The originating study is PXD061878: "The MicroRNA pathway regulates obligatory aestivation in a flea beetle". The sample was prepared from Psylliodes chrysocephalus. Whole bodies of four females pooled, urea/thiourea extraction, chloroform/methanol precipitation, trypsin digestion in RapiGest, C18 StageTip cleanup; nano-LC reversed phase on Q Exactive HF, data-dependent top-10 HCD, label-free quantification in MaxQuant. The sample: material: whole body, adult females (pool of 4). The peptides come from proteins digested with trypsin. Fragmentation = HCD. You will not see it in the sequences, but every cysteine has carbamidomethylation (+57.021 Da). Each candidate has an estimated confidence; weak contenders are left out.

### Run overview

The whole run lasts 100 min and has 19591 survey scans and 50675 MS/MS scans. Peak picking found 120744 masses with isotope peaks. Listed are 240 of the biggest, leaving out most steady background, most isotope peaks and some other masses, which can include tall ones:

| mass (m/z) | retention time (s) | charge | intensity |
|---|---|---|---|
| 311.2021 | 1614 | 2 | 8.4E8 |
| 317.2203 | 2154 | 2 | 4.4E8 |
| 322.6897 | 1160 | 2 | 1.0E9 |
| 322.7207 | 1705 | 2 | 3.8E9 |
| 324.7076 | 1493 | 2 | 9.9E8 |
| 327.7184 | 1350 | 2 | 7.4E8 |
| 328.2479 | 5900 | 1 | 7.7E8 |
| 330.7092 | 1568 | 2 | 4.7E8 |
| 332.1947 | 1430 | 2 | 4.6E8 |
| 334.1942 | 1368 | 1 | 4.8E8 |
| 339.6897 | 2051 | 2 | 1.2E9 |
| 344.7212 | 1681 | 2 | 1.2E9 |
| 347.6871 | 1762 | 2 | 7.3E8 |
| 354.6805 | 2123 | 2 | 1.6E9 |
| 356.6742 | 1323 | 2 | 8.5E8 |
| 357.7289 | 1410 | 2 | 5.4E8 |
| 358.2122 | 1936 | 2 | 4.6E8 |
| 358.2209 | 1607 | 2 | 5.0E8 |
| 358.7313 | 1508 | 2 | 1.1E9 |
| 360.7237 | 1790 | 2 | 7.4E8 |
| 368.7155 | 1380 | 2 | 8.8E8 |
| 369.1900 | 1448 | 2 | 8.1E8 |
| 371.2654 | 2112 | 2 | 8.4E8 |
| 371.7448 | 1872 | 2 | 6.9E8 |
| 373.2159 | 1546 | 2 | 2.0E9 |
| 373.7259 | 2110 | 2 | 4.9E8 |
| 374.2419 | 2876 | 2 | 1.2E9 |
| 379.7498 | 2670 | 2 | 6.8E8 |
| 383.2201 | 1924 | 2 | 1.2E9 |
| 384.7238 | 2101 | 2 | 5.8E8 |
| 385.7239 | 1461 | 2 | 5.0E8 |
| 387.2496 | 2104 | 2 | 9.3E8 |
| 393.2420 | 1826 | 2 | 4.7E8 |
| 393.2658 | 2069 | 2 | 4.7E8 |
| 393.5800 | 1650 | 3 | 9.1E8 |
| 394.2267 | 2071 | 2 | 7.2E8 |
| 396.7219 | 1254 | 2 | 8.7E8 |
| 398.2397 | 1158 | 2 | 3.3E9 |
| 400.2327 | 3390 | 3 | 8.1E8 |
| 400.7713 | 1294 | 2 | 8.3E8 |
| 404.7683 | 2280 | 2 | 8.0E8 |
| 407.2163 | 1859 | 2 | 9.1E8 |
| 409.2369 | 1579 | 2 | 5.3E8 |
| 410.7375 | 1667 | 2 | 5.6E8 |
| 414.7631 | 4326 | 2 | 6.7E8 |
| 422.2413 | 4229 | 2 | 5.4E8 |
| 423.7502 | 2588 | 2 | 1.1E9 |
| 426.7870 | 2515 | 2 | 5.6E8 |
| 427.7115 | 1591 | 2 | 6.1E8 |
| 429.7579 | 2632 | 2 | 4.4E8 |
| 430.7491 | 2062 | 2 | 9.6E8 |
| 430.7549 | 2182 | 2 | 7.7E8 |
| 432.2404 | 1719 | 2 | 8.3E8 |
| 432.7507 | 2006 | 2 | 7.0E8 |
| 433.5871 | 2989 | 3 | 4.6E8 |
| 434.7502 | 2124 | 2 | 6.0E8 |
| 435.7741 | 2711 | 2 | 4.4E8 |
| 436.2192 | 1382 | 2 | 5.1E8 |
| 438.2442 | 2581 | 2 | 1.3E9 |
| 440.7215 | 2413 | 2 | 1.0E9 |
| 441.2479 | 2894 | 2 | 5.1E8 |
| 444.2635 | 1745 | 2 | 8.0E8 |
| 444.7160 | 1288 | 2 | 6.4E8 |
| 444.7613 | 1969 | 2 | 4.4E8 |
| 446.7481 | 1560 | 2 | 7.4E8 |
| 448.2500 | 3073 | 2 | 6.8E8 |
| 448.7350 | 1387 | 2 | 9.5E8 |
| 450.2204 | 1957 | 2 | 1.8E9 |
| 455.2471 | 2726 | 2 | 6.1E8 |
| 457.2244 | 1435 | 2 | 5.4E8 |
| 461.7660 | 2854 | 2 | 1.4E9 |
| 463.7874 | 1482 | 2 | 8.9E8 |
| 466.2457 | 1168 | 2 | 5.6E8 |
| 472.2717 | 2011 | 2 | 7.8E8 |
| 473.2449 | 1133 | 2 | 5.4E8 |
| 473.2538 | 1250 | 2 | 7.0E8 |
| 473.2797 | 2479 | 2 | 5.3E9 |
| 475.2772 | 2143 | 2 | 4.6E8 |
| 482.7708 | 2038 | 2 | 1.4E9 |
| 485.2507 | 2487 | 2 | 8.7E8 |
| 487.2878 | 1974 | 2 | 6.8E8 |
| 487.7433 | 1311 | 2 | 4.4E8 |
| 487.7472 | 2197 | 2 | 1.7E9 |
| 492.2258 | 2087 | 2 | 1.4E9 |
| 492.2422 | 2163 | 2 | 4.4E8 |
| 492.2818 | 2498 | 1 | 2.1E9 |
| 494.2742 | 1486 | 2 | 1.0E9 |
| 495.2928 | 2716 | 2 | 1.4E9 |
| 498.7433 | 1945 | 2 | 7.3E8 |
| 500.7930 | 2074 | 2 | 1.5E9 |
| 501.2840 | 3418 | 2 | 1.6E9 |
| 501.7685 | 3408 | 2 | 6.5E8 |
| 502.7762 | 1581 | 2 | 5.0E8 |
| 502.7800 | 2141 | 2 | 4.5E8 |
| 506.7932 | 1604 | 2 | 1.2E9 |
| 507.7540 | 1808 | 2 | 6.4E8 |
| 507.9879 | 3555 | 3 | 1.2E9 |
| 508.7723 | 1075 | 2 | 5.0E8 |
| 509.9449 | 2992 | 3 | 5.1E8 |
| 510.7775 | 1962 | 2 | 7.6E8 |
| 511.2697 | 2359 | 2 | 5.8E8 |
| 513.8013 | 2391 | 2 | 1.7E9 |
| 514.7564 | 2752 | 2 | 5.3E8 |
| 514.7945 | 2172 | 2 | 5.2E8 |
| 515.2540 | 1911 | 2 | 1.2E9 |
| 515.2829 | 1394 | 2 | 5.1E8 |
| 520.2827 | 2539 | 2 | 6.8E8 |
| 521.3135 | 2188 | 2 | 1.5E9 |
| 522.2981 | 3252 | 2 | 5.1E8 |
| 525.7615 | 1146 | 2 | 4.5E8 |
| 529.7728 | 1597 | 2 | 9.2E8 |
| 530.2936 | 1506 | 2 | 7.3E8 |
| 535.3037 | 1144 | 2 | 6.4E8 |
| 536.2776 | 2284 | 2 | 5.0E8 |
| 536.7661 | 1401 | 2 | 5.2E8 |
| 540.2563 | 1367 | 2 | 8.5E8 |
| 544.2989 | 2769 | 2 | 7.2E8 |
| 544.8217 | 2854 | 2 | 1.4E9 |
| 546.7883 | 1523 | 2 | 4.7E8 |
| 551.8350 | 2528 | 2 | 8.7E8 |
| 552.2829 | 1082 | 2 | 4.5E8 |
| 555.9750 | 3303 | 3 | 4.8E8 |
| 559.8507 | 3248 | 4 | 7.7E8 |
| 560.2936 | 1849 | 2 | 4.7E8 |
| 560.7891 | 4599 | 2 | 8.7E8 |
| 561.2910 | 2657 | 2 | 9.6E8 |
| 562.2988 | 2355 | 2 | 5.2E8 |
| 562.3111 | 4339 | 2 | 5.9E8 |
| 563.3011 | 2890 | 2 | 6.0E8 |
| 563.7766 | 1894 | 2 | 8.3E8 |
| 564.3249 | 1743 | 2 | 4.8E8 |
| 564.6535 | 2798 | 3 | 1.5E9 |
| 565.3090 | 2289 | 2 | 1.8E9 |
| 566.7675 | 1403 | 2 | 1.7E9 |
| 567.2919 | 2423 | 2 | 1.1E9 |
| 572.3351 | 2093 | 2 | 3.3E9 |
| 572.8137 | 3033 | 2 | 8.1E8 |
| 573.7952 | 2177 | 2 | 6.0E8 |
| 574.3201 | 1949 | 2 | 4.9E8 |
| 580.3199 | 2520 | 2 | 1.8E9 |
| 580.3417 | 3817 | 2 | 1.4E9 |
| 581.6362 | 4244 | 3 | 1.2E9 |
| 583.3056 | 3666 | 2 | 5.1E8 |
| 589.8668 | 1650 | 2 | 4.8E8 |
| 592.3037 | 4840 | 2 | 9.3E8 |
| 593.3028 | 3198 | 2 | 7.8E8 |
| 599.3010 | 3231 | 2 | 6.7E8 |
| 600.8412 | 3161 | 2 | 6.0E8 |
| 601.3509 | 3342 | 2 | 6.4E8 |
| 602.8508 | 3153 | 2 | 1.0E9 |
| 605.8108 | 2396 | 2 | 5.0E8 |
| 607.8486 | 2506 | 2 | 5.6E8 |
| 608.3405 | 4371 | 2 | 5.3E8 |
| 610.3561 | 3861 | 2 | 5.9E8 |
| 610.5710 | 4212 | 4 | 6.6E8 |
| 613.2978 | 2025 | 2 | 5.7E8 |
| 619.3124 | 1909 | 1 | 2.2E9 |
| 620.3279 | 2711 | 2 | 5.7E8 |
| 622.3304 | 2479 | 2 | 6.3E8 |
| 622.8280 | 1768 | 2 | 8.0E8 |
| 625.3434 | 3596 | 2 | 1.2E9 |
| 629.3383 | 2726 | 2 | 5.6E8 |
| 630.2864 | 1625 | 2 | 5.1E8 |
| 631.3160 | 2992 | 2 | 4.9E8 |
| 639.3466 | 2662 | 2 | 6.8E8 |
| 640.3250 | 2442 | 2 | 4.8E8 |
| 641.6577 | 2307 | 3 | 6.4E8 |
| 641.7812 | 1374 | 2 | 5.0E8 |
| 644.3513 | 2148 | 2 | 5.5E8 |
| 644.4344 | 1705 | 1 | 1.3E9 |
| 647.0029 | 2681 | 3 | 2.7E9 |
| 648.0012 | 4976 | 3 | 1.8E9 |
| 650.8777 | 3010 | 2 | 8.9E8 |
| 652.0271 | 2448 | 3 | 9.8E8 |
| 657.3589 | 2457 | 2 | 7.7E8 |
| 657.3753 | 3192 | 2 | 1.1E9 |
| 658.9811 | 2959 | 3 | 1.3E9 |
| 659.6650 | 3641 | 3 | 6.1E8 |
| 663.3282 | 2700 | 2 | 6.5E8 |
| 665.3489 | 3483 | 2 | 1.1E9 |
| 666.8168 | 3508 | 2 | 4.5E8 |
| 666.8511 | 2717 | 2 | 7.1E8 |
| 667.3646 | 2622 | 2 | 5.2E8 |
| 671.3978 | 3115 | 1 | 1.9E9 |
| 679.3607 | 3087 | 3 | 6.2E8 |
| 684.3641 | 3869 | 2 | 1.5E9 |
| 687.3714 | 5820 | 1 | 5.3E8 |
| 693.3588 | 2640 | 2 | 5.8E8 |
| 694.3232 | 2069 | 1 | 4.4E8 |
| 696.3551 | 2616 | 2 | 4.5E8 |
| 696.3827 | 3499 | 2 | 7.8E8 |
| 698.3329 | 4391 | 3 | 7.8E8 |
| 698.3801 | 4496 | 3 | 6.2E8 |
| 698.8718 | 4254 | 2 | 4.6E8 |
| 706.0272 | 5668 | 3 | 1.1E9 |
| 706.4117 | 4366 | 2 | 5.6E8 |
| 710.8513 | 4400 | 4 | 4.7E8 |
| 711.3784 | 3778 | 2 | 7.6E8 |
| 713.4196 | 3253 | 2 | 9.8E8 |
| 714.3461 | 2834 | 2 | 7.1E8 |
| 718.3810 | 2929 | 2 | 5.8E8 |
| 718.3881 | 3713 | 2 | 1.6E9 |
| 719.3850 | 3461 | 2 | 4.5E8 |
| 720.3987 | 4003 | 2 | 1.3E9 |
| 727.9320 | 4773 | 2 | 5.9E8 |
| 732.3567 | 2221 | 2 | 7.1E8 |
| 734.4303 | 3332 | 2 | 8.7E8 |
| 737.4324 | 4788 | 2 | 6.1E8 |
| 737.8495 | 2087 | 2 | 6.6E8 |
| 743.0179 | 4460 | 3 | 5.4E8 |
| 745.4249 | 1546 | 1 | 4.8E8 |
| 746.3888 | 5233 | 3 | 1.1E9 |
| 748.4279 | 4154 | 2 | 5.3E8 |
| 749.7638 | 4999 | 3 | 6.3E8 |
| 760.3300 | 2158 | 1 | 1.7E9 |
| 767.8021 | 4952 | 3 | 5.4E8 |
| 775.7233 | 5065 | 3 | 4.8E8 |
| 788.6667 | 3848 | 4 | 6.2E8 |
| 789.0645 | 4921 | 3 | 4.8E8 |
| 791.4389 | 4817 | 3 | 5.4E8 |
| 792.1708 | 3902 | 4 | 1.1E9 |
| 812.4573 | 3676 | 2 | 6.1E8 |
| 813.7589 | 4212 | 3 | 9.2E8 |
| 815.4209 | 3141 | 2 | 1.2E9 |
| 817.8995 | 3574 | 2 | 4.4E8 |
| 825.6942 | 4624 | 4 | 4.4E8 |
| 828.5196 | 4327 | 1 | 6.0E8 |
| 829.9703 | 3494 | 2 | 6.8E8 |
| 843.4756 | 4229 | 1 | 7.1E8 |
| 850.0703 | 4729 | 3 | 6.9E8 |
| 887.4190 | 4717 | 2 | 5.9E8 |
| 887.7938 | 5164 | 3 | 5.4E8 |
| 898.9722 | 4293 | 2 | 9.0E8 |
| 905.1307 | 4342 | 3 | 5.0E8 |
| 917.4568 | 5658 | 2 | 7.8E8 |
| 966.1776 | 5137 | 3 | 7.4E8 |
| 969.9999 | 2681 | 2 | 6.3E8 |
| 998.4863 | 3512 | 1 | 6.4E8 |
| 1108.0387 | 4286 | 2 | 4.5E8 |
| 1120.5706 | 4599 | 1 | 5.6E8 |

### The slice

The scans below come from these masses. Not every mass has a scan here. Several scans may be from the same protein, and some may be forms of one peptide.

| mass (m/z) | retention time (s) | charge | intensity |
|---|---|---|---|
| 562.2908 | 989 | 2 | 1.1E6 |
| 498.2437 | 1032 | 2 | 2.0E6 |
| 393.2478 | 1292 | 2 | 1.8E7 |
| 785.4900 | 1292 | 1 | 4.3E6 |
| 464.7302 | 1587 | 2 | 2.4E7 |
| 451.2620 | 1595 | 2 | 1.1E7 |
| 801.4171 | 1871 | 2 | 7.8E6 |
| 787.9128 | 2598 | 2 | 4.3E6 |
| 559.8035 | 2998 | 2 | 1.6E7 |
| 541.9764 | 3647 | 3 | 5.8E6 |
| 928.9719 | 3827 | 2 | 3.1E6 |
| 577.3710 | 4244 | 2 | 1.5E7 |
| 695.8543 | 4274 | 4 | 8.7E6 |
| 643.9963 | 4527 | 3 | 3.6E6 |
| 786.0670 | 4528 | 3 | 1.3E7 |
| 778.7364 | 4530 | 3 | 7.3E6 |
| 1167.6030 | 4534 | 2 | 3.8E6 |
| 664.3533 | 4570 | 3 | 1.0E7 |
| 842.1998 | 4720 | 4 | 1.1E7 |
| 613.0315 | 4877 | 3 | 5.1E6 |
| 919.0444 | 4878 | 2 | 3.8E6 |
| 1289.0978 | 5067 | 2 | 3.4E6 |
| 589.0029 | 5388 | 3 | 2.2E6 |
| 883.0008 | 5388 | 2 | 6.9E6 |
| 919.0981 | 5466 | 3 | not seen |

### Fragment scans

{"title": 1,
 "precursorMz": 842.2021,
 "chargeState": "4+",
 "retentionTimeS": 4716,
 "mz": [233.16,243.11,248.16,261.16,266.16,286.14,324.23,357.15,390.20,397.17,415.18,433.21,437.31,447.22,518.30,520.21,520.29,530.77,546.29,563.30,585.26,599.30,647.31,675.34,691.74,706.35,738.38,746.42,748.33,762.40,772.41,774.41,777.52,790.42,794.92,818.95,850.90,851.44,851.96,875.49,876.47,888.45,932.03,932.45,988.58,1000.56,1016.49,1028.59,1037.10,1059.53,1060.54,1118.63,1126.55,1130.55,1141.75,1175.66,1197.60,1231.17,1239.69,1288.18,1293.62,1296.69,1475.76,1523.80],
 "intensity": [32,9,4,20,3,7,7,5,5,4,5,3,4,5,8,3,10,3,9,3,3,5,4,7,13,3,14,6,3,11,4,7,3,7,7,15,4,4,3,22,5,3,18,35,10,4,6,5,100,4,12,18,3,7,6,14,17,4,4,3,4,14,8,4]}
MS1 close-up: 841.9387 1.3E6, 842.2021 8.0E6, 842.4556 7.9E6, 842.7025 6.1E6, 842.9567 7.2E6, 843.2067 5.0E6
Putative IDs:
  FLEGVEVNQNYPLLLLNLVHKPEADMTIR, probability 0.99
Fragment matches: 1037.10 -> y18++ | 932.45 -> y8 | 233.16 -> a2 | 875.49 -> y15++ | 261.16 -> b2 | 1118.63 -> y19++ | 932.03 -> y16++ | 1197.60 -> y10 | 818.95 -> y14++ | 1175.66 -> y20++ | 691.74 -> y18+++ | 1060.54 -> y9 | 762.40 -> y13++ | 988.58 -> y17++ | 520.29 -> y4 | 546.29 -> b5 | 243.11 -> int NQ | 518.30 -> a5 | 1130.55 -> b10 | 675.34 -> b6 | 774.41 -> b7 | 286.14 -> int EGV | 324.23 -> int PLL | 447.22 -> b4 | 390.20 -> b3 | 1028.59 -> y18-NH3++ | 415.18 -> int EGVE | 357.15 -> int NQN | 599.30 -> y10++ | 1293.62 -> b11 | 1523.80 -> y13 | 437.31 -> int PLLL | 1231.17 -> y21-NH3++ | 1239.69 -> y21++ | 266.16 -> int HK | 520.21 -> int NQNY | 706.35 -> y6 | 530.77 -> y9++ | 1288.18 -> y22-NH3++ | 888.45 -> b8

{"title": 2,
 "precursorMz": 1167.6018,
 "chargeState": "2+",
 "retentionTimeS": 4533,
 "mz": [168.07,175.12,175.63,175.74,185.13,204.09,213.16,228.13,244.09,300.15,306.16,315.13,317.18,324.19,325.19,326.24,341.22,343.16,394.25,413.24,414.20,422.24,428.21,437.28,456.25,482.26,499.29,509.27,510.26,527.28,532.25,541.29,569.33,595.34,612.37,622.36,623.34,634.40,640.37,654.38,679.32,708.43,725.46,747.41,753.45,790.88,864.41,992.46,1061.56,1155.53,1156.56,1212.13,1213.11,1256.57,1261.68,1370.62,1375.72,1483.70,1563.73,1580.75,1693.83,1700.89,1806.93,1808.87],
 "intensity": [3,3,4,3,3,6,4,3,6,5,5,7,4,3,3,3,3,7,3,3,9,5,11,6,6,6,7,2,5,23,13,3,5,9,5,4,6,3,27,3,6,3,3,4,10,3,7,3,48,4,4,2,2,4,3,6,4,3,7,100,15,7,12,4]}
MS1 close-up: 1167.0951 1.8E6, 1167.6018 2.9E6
Putative IDs:
  LADQVLLPLNTYQGQFPEMR at M+1, probability 0.99
Fragment matches: 1580.75 -> y13 | 640.37 -> b6 | 527.28 -> b5 | 1693.83 -> y14 | 532.25 -> y4 | 1806.93 -> y15 | 428.21 -> b4 | 753.45 -> b7 | 414.20 -> int ADQV | 343.16 -> int DQV | 864.41 -> y7 | 499.29 -> a5 | 1563.73 -> y13-NH3 | 315.13 -> int ADQ | 244.09 -> int DQ | 623.34 -> b6-NH3 | 1370.62 -> y11 | 456.25 -> int DQVL | 679.32 -> y5 | 510.26 -> b5-NH3 | 612.37 -> a6 | 300.15 -> b3 | 306.16 -> y2 | 622.36 -> b6-H2O | 1256.57 -> y10 | 213.16 -> int VL | 1155.53 -> y9 | 992.46 -> y8 | 228.13 -> int QV | 326.24 -> int VLL | 790.88 -> y13++ | 341.22 -> int QVL | 185.13 -> b2 | 175.12 -> y1 | 1483.70 -> y12 | 325.19 -> int PLN | 509.27 -> b5-H2O

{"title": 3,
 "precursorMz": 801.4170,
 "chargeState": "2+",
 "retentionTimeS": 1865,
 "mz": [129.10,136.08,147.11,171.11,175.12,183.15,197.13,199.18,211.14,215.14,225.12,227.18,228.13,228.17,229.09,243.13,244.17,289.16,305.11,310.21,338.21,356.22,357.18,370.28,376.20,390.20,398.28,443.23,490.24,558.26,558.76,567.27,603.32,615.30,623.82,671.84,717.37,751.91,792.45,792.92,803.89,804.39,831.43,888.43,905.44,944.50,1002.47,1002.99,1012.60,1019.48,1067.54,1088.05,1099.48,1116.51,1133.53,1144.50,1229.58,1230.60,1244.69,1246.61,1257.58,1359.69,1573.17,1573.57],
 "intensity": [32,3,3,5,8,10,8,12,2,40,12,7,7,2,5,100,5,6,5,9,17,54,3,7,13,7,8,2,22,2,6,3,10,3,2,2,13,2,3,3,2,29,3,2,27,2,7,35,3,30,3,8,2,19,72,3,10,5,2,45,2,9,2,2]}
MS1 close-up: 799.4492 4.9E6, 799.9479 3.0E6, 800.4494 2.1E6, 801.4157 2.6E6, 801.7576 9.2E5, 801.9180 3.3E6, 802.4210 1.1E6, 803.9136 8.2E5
Putative IDs:
  ELIINNTSNLNSNR, probability 0.99
Fragment matches: 243.13 -> b2 | 1133.53 -> y10 | 356.22 -> b3 | 1246.61 -> y11 | 215.14 -> a2 | 1019.48 -> y9 | 804.39 -> y7 | 905.44 -> y8 | 490.24 -> y4 | 1116.51 -> y10-NH3 | 338.21 -> b3-H2O | 376.20 -> y3 | 717.37 -> y6 | 199.18 -> int LI-CO | 225.12 -> b2-H2O | 603.32 -> y5 | 1229.58 -> y11-NH3 | 1359.69 -> y12 | 175.12 -> y1 | 228.13 -> int IN | 227.18 -> int LI | 558.76 -> y10-NH3++ | 289.16 -> y2 | 229.09 -> int NN | 615.30 -> y11-NH3++ | 567.27 -> y10++ | 558.26 -> y10-H2O++ | 623.82 -> y11++ | 443.23 -> int INNT | 671.84 -> y12-NH3++

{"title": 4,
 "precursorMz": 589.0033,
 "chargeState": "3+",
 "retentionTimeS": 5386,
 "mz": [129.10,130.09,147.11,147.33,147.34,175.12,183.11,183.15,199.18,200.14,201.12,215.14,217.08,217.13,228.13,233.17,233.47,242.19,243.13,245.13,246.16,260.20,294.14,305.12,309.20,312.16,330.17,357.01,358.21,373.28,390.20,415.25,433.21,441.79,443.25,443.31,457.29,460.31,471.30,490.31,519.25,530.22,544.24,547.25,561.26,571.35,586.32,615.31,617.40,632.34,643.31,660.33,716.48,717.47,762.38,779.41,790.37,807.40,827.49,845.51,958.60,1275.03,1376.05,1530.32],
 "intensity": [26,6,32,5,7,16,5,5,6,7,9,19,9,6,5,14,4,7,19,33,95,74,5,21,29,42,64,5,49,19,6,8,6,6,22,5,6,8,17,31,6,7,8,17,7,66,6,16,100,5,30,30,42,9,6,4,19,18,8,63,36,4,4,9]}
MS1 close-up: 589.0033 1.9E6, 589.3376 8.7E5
Putative IDs:
  VGFENLFIEVPFLIK, probability 0.99
Fragment matches: 617.40 -> y5 | 260.20 -> y2 | 845.51 -> y7 | 358.21 -> int PFL | 716.48 -> y6 | 958.60 -> y8 | 245.13 -> int PF | 147.11 -> y1 | 660.33 -> b6 | 643.31 -> b6-NH3 | 309.20 -> y5++ | 129.10 -> a2 | 243.13 -> int IE | 790.37 -> b7-NH3 | 215.14 -> int IE-CO | 373.28 -> y3 | 807.40 -> b7 | 547.25 -> b5 | 471.30 -> int PFLI | 827.49 -> y7-H2O | 530.22 -> b5-NH3 | 242.19 -> y2-H2O | 200.14 -> int NL-CO | 130.09 -> y1-NH3 | 390.20 -> int FIE | 433.21 -> b4 | 217.13 -> int PF-CO | 519.25 -> a5 | 228.13 -> int NL | 632.34 -> a6 | 779.41 -> a7

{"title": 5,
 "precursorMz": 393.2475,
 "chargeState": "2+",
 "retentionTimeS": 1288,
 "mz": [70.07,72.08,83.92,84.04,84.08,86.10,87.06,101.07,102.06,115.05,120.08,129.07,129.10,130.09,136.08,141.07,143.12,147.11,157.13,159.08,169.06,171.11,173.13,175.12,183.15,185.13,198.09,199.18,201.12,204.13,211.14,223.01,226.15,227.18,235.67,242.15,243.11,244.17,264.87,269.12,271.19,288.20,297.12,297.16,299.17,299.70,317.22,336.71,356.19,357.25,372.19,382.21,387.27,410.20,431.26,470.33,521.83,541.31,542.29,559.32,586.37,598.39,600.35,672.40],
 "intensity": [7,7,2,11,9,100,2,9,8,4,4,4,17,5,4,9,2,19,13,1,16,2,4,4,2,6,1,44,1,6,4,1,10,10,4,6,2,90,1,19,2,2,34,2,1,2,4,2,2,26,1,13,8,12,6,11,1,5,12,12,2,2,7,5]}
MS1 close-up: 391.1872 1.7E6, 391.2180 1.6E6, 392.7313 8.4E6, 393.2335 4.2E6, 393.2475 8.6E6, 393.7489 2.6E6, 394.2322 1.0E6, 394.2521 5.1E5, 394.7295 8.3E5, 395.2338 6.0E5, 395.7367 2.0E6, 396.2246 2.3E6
Putative IDs:
  LLQNLGK, probability 0.99
Fragment matches: 86.10 -> immonium L/I | 199.18 -> a2 | 147.11 -> y1 | 129.10 -> y1-H2O | 559.32 -> y5 | 542.29 -> y5-NH3 | 84.04 -> immonium Q-NH3 | 227.18 -> b2 | 84.08 -> immonium K-NH3 | 101.07 -> immonium Q | 204.13 -> y2 | 431.26 -> y4 | 130.09 -> y1-NH3 | 672.40 -> y6 | 317.22 -> y3 | 87.06 -> immonium N | 356.19 -> int LQN | 336.71 -> y6++

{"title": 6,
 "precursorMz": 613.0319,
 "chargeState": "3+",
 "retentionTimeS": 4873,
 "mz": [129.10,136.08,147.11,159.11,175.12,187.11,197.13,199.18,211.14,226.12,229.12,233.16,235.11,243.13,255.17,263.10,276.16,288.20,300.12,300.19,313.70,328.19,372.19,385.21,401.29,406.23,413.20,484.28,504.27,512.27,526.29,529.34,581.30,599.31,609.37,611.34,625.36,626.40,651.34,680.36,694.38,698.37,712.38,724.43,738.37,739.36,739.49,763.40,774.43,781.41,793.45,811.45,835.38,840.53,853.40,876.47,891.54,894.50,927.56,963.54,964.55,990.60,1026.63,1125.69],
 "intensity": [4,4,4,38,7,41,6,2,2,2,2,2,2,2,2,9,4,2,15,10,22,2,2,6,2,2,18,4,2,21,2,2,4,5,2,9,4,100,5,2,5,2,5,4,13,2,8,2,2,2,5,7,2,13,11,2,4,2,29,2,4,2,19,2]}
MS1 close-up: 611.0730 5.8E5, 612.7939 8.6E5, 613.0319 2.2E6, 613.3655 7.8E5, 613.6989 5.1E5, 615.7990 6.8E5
Putative IDs:
  SVLPSDLVVSTLPQLIR, probability 0.99
Fragment matches: 626.40 -> y5 | 187.11 -> b2 | 159.11 -> a2 | 927.56 -> y8 | 313.70 -> y5++ | 512.27 -> int PSDLV | 1026.63 -> y9 | 413.20 -> int LPSD | 300.12 -> int PSD | 840.53 -> y7 | 300.19 -> b3 | 611.34 -> int PSDLVV | 175.12 -> y1 | 811.45 -> b8 | 694.38 -> b7-H2O | 712.38 -> b7 | 599.31 -> b6 | 793.45 -> b8-H2O | 581.30 -> b6-H2O | 484.28 -> b5 | 529.34 -> y4 | 401.29 -> y3 | 609.37 -> y5-NH3 | 226.12 -> int PQ | 229.12 -> int DL | 288.20 -> y2 | 211.14 -> int LP | 328.19 -> int DLV

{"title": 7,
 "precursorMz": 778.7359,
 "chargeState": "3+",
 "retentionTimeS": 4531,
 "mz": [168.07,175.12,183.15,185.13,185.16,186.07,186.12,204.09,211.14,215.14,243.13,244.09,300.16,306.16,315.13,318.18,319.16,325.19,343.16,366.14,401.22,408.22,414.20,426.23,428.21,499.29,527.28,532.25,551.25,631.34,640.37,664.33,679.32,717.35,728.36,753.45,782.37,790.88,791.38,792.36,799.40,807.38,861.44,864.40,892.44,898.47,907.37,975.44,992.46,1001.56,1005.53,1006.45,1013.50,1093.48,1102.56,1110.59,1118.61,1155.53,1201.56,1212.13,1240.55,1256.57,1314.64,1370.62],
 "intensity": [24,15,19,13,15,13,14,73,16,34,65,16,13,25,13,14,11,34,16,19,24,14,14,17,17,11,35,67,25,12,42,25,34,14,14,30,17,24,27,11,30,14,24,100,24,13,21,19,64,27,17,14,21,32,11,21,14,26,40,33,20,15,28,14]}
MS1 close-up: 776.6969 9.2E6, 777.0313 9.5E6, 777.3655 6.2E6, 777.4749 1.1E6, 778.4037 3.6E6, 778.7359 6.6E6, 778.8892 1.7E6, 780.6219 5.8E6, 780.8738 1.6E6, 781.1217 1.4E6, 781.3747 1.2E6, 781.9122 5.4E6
Putative IDs:
  LADQVLLPLNTYQGQFPEMR at M+1, probability 0.99
Fragment matches: 864.40 -> y7 | 532.25 -> y4 | 992.46 -> y8 | 640.37 -> b6 | 527.28 -> b5 | 679.32 -> y5 | 325.19 -> int PLN | 753.45 -> b7 | 791.38 -> y13++ M+1 | 1155.53 -> y9 | 306.16 -> y2 | 790.88 -> y13++ | 975.44 -> y8-NH3 | 428.21 -> b4 | 426.23 -> int PLNT | 782.37 -> y13-NH3++ | 343.16 -> int DQV | 175.12 -> y1 | 1256.57 -> y10 | 717.35 -> int PLNTYQ | 807.38 -> y6 | 414.20 -> int ADQV | 1370.62 -> y11 | 185.13 -> b2 | 315.13 -> int ADQ | 300.16 -> b3 | 499.29 -> a5

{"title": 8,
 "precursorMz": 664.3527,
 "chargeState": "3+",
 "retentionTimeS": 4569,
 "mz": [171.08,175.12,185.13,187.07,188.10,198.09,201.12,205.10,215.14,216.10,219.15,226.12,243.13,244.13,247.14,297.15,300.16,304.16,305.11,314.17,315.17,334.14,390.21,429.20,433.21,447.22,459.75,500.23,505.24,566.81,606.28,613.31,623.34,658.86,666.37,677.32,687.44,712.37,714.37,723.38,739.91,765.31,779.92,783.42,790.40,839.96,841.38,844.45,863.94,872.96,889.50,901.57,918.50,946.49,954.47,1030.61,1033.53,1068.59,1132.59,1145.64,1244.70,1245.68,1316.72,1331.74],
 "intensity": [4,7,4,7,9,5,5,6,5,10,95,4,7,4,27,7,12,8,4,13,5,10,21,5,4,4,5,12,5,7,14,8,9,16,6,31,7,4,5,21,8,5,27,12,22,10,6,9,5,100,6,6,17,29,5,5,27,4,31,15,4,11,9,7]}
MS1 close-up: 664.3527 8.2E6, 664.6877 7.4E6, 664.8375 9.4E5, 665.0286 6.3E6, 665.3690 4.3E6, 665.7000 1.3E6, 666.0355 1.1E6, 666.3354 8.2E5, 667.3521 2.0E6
Putative IDs:
  VFGELEAIVDKLATDSQR, probability 0.99
Fragment matches: 872.96 -> y16++ | 219.15 -> a2 | 1132.59 -> y10 | 677.32 -> y6 | 946.49 -> y17++ | 779.92 -> y14++ | 247.14 -> b2 | 1033.53 -> y9 | 790.40 -> y7 | 723.38 -> y13++ | 390.21 -> y3 | 918.50 -> y8 | 658.86 -> y12++ | 606.28 -> y5 | 314.17 -> int LEA | 300.16 -> int GEL | 1245.68 -> y11 | 334.14 -> int FGE | 216.10 -> int SQ | 1316.72 -> y12 | 844.45 -> y15++ | 623.34 -> y11++ | 188.10 -> int SQ-CO | 304.16 -> b3 | 243.13 -> int EL | 187.07 -> int GE | 566.81 -> y10++ | 175.12 -> y1 | 205.10 -> int FG | 198.09 -> int SQ-H2O | 215.14 -> int EL-CO | 714.37 -> y13-H2O++ | 863.94 -> y16-H2O++ | 505.24 -> y4 | 459.75 -> y8++ | 429.20 -> int GELE | 433.21 -> b4 | 185.13 -> int AI | 244.13 -> int DK | 447.22 -> int FGEL

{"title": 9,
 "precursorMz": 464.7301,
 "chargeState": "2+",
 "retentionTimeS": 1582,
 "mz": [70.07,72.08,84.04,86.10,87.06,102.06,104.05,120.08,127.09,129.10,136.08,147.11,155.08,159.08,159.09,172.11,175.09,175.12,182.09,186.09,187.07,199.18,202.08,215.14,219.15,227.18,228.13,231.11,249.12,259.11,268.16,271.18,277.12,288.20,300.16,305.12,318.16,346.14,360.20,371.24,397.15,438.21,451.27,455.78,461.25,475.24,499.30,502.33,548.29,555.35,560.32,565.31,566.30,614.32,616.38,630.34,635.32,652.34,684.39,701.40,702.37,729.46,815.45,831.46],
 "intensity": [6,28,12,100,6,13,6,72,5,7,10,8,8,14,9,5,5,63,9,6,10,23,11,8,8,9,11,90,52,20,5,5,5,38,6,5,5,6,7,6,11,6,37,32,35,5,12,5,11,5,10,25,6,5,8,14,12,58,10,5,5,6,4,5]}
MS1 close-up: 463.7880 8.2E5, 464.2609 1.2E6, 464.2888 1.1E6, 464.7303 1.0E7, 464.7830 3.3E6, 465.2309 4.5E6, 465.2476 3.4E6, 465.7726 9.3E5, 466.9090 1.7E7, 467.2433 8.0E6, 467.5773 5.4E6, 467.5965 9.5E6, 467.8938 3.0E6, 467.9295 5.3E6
Putative IDs:
  EFSNYIR, probability 0.90
Fragment matches: 86.10 -> immonium L/I | 120.08 -> immonium F | 175.12 -> y1 | 652.34 -> y5 | 249.12 -> a2 | 288.20 -> y2 | 451.27 -> y3 | 565.31 -> y4 | 259.11 -> b2-H2O | 102.06 -> a1 | 635.32 -> y5-NH3 | 84.04 -> immonium E-H2O | 202.08 -> int SN | 548.29 -> y4-NH3 | 136.08 -> immonium Y | 346.14 -> b3-H2O | 87.06 -> immonium N | 277.12 -> b2 | 271.18 -> y2-NH3 | 318.16 -> y5-NH3++

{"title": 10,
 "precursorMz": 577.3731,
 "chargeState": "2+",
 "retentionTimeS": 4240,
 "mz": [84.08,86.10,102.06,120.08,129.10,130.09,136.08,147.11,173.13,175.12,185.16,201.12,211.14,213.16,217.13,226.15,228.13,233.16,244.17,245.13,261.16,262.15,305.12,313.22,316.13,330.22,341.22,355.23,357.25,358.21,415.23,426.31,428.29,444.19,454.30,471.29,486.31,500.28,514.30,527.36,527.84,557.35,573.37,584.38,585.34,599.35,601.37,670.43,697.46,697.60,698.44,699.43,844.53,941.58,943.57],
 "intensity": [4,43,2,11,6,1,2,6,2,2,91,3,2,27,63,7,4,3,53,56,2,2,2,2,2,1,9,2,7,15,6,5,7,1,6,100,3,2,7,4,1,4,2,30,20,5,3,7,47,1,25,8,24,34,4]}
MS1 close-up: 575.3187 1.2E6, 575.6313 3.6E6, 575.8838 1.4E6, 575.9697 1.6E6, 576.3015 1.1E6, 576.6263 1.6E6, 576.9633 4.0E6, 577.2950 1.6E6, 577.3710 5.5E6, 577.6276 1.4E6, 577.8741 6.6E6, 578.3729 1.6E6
Putative IDs:
  VIPFLGVALPK, probability 0.99
Fragment matches: 471.29 -> y9++ | 185.16 -> a2 | 217.13 -> int PF-CO | 245.13 -> int PF | 244.17 -> y2 | 697.46 -> y7 | 86.10 -> immonium L/I | 941.58 -> y9 | 584.38 -> y6 | 213.16 -> b2 | 844.53 -> y8 | 585.34 -> int PFLGVA | 358.21 -> int IPF | 120.08 -> immonium F | 341.22 -> int LGVA | 357.25 -> y3 | 428.29 -> y4 | 226.15 -> y2-H2O | 514.30 -> int PFLGV | 129.10 -> y1-H2O | 147.11 -> y1 | 415.23 -> int PFLG | 228.13 -> int GVA | 527.36 -> y5 | 84.08 -> immonium K-NH3 | 233.16 -> int FL-CO | 261.16 -> int FL | 211.14 -> int IP | 130.09 -> y1-NH3 | 527.84 -> y10++

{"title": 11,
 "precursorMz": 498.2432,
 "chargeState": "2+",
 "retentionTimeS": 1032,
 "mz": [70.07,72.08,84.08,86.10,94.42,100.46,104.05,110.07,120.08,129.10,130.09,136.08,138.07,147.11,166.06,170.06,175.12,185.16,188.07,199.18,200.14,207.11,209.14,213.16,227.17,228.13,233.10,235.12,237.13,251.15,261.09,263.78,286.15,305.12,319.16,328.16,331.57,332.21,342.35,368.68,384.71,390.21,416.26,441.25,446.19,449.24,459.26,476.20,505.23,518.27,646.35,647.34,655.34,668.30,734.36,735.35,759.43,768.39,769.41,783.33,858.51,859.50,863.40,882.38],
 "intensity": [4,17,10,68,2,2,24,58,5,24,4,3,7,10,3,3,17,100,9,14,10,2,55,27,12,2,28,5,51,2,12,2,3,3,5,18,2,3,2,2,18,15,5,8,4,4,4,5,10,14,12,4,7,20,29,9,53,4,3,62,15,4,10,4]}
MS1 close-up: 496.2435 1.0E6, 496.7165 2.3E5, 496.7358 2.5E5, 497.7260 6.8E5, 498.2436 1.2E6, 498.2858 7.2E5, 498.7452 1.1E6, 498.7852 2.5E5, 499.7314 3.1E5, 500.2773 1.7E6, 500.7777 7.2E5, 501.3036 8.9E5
Putative IDs:
  LVDYDSQR, probability 0.99
Fragment matches: 185.16 -> a2 | 86.10 -> immonium L/I | 783.33 -> y6 | 213.16 -> b2 | 668.30 -> y5 | 72.08 -> immonium V | 175.12 -> y1 | 390.21 -> y3 | 505.23 -> y4 | 882.38 -> y7 | 136.08 -> immonium Y | 286.15 -> y2-NH3

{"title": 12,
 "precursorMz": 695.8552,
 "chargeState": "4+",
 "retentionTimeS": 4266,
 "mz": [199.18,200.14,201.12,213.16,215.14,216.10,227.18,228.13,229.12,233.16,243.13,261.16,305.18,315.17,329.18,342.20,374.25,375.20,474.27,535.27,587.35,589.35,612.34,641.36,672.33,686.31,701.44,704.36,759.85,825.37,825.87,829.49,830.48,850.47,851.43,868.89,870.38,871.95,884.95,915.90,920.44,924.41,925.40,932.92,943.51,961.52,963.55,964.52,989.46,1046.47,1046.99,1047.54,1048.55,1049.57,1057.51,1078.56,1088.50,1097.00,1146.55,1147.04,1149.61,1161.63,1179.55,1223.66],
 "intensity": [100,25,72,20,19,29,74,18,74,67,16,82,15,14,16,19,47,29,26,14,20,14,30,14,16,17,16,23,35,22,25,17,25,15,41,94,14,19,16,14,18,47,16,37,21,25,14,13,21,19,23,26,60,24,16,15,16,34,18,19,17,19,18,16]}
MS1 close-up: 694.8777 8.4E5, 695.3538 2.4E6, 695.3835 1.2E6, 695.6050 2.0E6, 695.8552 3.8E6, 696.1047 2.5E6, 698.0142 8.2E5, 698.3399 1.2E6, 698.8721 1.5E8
Putative IDs:
  ILFLVTNLQSMFNAEHTFHTESAK at M+2, probability 0.99
Fragment matches: 199.18 -> a2 | 868.89 -> y15++ | 261.16 -> int LF | 227.18 -> b2 | 201.12 -> y2-NH3 | 233.16 -> int LF-CO | 924.41 -> y16-NH3++ | 374.25 -> b3 | 932.92 -> y16++ | 759.85 -> y13++ | 1097.00 -> y19++ | 216.10 -> int TN | 200.14 -> y2-H2O | 825.87 -> y14++ M+1 | 825.37 -> y14++ | 989.46 -> y17++ | 213.16 -> int LV | 1046.47 -> y18++ | 920.44 -> y8 | 1146.55 -> y20++ | 228.13 -> int NL | 686.31 -> y12++ | 1088.50 -> y19-NH3++ | 672.33 -> y6 | 1057.51 -> y9 | 329.18 -> int TNL | 305.18 -> y3 | 315.17 -> int VTN | 535.27 -> y5

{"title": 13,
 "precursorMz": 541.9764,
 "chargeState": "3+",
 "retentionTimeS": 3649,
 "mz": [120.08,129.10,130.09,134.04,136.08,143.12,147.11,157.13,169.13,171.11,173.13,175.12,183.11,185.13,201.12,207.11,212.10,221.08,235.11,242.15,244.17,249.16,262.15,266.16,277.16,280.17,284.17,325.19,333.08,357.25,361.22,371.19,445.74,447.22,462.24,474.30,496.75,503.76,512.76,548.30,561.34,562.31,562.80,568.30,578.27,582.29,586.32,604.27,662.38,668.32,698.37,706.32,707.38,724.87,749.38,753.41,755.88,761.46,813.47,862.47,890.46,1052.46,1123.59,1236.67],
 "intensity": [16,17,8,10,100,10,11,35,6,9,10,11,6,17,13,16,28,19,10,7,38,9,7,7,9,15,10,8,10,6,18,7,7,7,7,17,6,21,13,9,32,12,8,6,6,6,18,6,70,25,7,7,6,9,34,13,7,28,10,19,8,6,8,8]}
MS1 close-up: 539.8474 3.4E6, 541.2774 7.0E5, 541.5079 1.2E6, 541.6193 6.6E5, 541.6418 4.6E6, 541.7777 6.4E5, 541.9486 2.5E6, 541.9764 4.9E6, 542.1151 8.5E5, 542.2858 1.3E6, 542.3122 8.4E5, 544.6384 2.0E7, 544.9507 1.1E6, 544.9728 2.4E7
Putative IDs:
  SKDAALYLVTSLVSR at M+1, probability 0.99
Fragment matches: 136.08 -> immonium Y | 662.38 -> y6 | 749.38 -> b7 | 561.34 -> y5 | 761.46 -> y7 | 862.47 -> b8 | 586.32 -> b6 | 361.22 -> y3 | 474.30 -> y4 | 175.12 -> y1 | 262.15 -> y2 | 371.19 -> int DAAL

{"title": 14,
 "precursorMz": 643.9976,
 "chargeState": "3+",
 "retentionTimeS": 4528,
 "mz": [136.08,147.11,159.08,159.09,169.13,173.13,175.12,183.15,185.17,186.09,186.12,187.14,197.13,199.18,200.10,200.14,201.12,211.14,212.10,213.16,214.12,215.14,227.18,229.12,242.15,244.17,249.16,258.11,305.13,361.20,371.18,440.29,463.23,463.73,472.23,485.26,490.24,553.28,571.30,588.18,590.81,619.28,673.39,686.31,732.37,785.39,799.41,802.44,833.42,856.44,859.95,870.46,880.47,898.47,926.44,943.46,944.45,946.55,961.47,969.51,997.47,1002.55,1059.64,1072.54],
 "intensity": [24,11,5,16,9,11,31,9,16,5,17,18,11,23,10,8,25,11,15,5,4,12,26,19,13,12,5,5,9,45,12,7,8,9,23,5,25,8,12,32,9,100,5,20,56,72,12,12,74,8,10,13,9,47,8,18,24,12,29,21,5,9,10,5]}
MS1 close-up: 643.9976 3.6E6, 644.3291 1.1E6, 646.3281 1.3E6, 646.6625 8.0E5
Putative IDs:
  VPLCTVDLAQTIEEWR, probability 0.99
Fragment matches: 619.28 -> y4 | 833.42 -> y6 | 785.39 -> b7 | 732.37 -> y5 | 898.47 -> b8 | 361.20 -> y2 | 175.12 -> y1 | 961.47 -> y7 | 490.24 -> y3 | 201.12 -> int TV | 944.45 -> y7-NH3 | 472.23 -> y3-H2O | 969.51 -> b9 | 686.31 -> int PLCTVD | 229.12 -> int DL | 943.46 -> y7-H2O | 187.14 -> int TI-CO | 159.09 -> immonium W | 215.14 -> int TI | 173.13 -> int TV-CO | 211.14 -> int PL | 197.13 -> b2 | 200.10 -> int AQ | 880.47 -> b8-H2O | 183.15 -> int PL-CO | 169.13 -> a2 | 553.28 -> b5-H2O

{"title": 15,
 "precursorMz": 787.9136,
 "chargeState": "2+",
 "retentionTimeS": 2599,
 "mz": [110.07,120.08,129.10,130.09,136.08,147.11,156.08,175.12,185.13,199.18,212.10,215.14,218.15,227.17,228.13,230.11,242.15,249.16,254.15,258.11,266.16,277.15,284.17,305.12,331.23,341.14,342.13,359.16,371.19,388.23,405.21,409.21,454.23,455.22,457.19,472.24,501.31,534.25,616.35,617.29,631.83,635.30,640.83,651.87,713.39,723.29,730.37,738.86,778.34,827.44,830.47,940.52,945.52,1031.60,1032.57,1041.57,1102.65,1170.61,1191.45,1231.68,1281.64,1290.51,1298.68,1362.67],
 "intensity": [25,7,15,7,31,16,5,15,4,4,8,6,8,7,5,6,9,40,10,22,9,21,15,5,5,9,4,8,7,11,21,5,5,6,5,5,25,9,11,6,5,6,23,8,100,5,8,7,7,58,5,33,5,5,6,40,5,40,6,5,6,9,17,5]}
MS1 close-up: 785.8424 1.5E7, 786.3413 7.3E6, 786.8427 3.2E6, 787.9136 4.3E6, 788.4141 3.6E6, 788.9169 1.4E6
Putative IDs:
  YLQETLNPDINVR, probability 0.99
Fragment matches: 713.39 -> y6 | 827.44 -> y7 | 249.16 -> a2 | 1170.61 -> y10 | 1041.57 -> y9 | 940.52 -> y8 | 136.08 -> immonium Y | 501.31 -> y4 | 640.83 -> y11-H2O++ | 258.11 -> int QE | 405.21 -> b3 | 277.15 -> b2 | 1298.68 -> y11 | 175.12 -> y1 | 388.23 -> y3 | 616.35 -> y5 | 534.25 -> b4 | 242.15 -> int LQ | 341.14 -> int QET-H2O | 359.16 -> int QET | 212.10 -> int NP | 730.37 -> b6-H2O | 371.19 -> int LQE | 1281.64 -> y11-NH3 | 635.30 -> b5 | 230.11 -> int QE-CO | 617.29 -> b5-H2O | 215.14 -> int TL | 228.13 -> int LN | 472.24 -> int LQET

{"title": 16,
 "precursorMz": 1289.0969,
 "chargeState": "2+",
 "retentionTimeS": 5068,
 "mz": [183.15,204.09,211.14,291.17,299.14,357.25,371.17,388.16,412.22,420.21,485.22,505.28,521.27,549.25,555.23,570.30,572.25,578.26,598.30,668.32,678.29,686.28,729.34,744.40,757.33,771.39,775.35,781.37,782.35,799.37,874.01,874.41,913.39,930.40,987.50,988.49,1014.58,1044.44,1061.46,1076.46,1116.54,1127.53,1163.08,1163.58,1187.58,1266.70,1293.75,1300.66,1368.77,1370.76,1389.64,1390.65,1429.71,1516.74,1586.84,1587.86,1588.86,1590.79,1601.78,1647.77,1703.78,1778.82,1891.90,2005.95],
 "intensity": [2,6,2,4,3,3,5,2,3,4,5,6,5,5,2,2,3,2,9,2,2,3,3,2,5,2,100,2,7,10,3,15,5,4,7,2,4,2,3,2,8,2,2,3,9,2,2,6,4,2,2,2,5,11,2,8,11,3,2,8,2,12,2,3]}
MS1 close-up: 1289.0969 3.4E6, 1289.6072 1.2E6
Putative IDs:
  NSPLCNIMMSELAELVPEEEGSK, probability 0.99
Fragment matches: 775.35 -> y7 | 874.41 -> y8 | 1778.82 -> y16 | 1516.74 -> y14 | 799.37 -> b7 | 1187.58 -> y11 | 598.30 -> int PLCNI | 1647.77 -> y15 | 1116.54 -> y10 | 782.35 -> b7-NH3 | 987.50 -> y9 | 1300.66 -> y12 | 757.33 -> y7-H2O | 371.17 -> int PLC | 1429.71 -> y13 | 549.25 -> y5 | 913.39 -> b8-NH3 | 485.22 -> int PLCN | 420.21 -> y4 | 291.17 -> y3 | 729.34 -> int PLCNIM | 299.14 -> b3 | 1061.46 -> b9 | 686.28 -> b6 | 412.22 -> b4 | 572.25 -> b5 | 2005.95 -> y18 | 183.15 -> int PL-CO | 1044.44 -> b9-NH3 | 771.39 -> a7 | 555.23 -> b5-NH3 | 211.14 -> int PL | 781.37 -> b7-H2O | 1703.78 -> b15 | 1891.90 -> y17 | 678.29 -> y6 | 388.16 -> int LCN

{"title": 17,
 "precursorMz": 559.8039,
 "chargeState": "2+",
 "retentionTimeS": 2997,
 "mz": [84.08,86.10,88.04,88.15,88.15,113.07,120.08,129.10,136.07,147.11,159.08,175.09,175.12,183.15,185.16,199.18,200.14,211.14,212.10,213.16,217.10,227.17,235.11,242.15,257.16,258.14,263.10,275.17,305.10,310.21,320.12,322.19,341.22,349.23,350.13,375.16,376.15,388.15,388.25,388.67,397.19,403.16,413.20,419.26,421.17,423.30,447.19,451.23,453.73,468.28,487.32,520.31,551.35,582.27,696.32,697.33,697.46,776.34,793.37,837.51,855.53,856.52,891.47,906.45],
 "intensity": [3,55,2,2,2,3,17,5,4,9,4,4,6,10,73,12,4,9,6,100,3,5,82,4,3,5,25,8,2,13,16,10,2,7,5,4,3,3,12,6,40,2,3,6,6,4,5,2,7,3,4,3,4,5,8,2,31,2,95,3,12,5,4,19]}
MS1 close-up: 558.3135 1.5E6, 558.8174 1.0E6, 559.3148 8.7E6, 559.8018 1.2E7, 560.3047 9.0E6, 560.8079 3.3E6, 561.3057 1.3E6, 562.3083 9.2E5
Putative IDs:
  VIIPNMEFR, probability 0.99
Fragment matches: 213.16 -> b2 | 793.37 -> y6 | 185.16 -> a2 | 86.10 -> immonium L/I | 397.19 -> y6++ | 906.45 -> y7 | 120.08 -> immonium F | 199.18 -> int II-CO | 322.19 -> y2 | 183.15 -> int IP-CO | 211.14 -> int IP | 696.32 -> y5 | 453.73 -> y7++ | 212.10 -> int PN | 388.67 -> y6-NH3++ | 175.12 -> y1 | 227.17 -> int II | 582.27 -> y4 | 423.30 -> b4 | 520.31 -> b5-NH3 | 776.34 -> y6-NH3 | 451.23 -> y3

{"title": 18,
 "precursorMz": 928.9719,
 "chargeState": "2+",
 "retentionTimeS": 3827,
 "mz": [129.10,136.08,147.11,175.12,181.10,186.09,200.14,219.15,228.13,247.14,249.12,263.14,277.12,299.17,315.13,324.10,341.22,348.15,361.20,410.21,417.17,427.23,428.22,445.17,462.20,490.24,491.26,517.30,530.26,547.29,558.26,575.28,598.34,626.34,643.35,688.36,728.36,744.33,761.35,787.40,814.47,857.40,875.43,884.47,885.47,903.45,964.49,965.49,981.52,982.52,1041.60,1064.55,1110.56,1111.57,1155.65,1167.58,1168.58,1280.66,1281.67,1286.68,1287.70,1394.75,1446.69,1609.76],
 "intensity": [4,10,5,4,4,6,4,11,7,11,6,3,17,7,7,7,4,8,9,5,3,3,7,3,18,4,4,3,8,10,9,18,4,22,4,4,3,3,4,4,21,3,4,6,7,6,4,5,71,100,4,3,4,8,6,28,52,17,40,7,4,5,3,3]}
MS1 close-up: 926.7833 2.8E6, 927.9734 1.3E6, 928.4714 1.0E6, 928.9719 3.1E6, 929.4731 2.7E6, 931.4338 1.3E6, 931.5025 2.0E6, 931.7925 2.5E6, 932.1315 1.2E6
Putative IDs: unidentified
Several fragments fit a peptide of similar m/z: FEANIIGEPPPTVEWR [z=2] - 175.12 -> y1 | 277.12 -> b2 | 348.15 -> b3 | 361.20 -> y2 | 462.20 -> b4 | 490.24 -> y3 | 575.28 -> b5 | 688.36 -> b6 | 981.52 -> y8 | 1110.56 -> y9 | 1167.58 -> y10 | 1280.66 -> y11

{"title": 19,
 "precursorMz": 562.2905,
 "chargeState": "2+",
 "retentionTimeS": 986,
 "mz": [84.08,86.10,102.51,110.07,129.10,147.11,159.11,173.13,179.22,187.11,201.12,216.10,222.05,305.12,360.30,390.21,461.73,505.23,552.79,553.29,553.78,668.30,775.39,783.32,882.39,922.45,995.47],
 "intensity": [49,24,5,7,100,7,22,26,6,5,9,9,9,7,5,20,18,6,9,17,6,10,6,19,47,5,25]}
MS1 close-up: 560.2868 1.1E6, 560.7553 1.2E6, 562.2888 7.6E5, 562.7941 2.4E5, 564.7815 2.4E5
Relative to scan 11, the neutral mass is about 128.09 Da heavier. Shared peaks include that scan's y3, y4, y5, y6 and y7.
Putative IDs:
  KLVDYDSQR, probability 0.99
Fragment matches: 84.08 -> immonium K-NH3 | 882.39 -> y7 | 995.47 -> y8 | 86.10 -> immonium L/I | 390.21 -> y3 | 783.32 -> y6 | 553.29 -> prec-H2O++ | 668.30 -> y5 | 505.23 -> y4

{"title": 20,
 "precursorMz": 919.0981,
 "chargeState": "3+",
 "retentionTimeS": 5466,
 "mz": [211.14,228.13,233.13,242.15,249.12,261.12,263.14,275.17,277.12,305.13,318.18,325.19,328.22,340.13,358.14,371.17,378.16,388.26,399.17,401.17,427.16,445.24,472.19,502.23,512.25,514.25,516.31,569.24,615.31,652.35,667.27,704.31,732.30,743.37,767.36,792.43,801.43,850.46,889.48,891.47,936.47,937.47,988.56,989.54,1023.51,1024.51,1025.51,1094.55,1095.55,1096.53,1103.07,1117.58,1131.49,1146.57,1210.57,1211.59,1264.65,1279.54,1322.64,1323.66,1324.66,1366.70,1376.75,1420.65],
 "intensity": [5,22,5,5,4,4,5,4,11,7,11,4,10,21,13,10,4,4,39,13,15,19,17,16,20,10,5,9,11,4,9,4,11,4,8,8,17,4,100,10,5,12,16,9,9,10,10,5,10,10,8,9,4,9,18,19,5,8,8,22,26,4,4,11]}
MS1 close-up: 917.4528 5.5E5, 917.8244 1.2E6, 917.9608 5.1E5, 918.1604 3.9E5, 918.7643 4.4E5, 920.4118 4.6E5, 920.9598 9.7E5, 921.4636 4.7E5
Putative IDs:
  CTLNPYYNESFTFEVPFEQIQK at M+1, probability 0.90
Fragment matches: 889.48 -> y7 | 445.24 -> y7++ | 472.19 -> b4-NH3 | 502.23 -> int PFEQ | 988.56 -> y8 | 615.31 -> int PFEQI | 732.30 -> b6-NH3 | 1117.58 -> y9 | 569.24 -> b5-NH3 | 667.27 -> int PYYNE | 792.43 -> y6 | 1264.65 -> y10 | 516.31 -> y4 | 325.19 -> int LNP | 743.37 -> int PFEQIQ | 378.16 -> int TFE | 388.26 -> y3 | 275.17 -> y2

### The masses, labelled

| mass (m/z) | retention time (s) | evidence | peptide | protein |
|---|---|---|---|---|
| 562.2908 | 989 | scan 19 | KLVDYDSQR | Endophilin-A (A0A9P0GBG8) |
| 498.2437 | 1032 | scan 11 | LVDYDSQR | Endophilin-A (A0A9P0GBG8) |
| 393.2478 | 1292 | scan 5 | LLQNLGK | Endophilin-A (A0A9P0GBG8) |
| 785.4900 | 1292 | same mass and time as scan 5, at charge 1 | LLQNLGK | Endophilin-A (A0A9P0GBG8) |
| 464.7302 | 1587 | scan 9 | EFSNYIR | Endophilin-A (A0A9P0GBG8) |
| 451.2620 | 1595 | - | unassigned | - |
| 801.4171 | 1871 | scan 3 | ELIINNTSNLNSNR | Endophilin-A (A0A9P0GBG8) |
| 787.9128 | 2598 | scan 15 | YLQETLNPDINVR | Exportin-2 (A0A9P0CFQ9) |
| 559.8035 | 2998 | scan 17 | VIIPNMEFR | Exportin-2 (A0A9P0CFQ9) |
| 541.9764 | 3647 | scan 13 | SKDAALYLVTSLVSR at M+1 | Exportin-2 (A0A9P0CFQ9) |
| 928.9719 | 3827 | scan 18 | unassigned | - |
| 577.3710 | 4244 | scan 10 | VIPFLGVALPK | Exportin-2 (A0A9P0CFQ9) |
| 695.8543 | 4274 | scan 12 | ILFLVTNLQSMFNAEHTFHTESAK at M+2 | Endophilin-A (A0A9P0GBG8) |
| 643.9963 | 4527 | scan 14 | VPLCTVDLAQTIEEWR | C2 domain-containing protein (A0A9P0GGX5) |
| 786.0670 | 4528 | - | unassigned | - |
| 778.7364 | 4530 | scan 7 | LADQVLLPLNTYQGQFPEMR at M+1 | Endophilin-A (A0A9P0GBG8) |
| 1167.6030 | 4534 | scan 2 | LADQVLLPLNTYQGQFPEMR at M+1 | Endophilin-A (A0A9P0GBG8) |
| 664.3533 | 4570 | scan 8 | VFGELEAIVDKLATDSQR | Endophilin-A (A0A9P0GBG8) |
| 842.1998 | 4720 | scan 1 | FLEGVEVNQNYPLLLLNLVHKPEADMTIR | Exportin-2 (A0A9P0CFQ9) |
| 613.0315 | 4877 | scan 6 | SVLPSDLVVSTLPQLIR | Exportin-2 (A0A9P0CFQ9) |
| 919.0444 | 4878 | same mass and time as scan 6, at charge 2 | SVLPSDLVVSTLPQLIR | Exportin-2 (A0A9P0CFQ9) |
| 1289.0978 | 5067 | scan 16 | NSPLCNIMMSELAELVPEEEGSK | Eukaryotic translation initiation factor 3 subunit H (A0A9P0GB65) |
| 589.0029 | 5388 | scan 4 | VGFENLFIEVPFLIK | Eukaryotic translation initiation factor 3 subunit H (A0A9P0GB65) |
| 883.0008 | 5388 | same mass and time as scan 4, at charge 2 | VGFENLFIEVPFLIK | Eukaryotic translation initiation factor 3 subunit H (A0A9P0GB65) |
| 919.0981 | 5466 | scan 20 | CTLNPYYNESFTFEVPFEQIQK at M+1 | C2 domain-containing protein (A0A9P0GGX5) |

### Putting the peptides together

- Scans 1, 6, 10, 13, 15 and 17: 6 peptides of Exportin-2 (PSYICH_LOCUS1093, A0A9P0CFQ9). These scans cover residues 14-26, 32-60, 348-356, 427-441, 494-510 and 587-597 of its 968 residues.
- Scans 2, 3, 5, 7, 8, 9, 11, 12 and 19: 8 peptides of Endophilin-A (PSYICH_LOCUS9731, A0A9P0GBG8). These scans cover residues 24-30, 59-65, 113-132, 141-149, 200-241 and 265-278 of its 470 residues.
- Scans 4 and 16: 2 peptides of Eukaryotic translation initiation factor 3 subunit H (PSYICH_LOCUS9607, A0A9P0GB65). These scans cover residues 184-221 of its 349 residues.
- Scans 14 and 20: 2 peptides of C2 domain-containing protein (PSYICH_LOCUS9147, A0A9P0GGX5). These scans cover residues 297-312 and 387-408 of its 470 residues.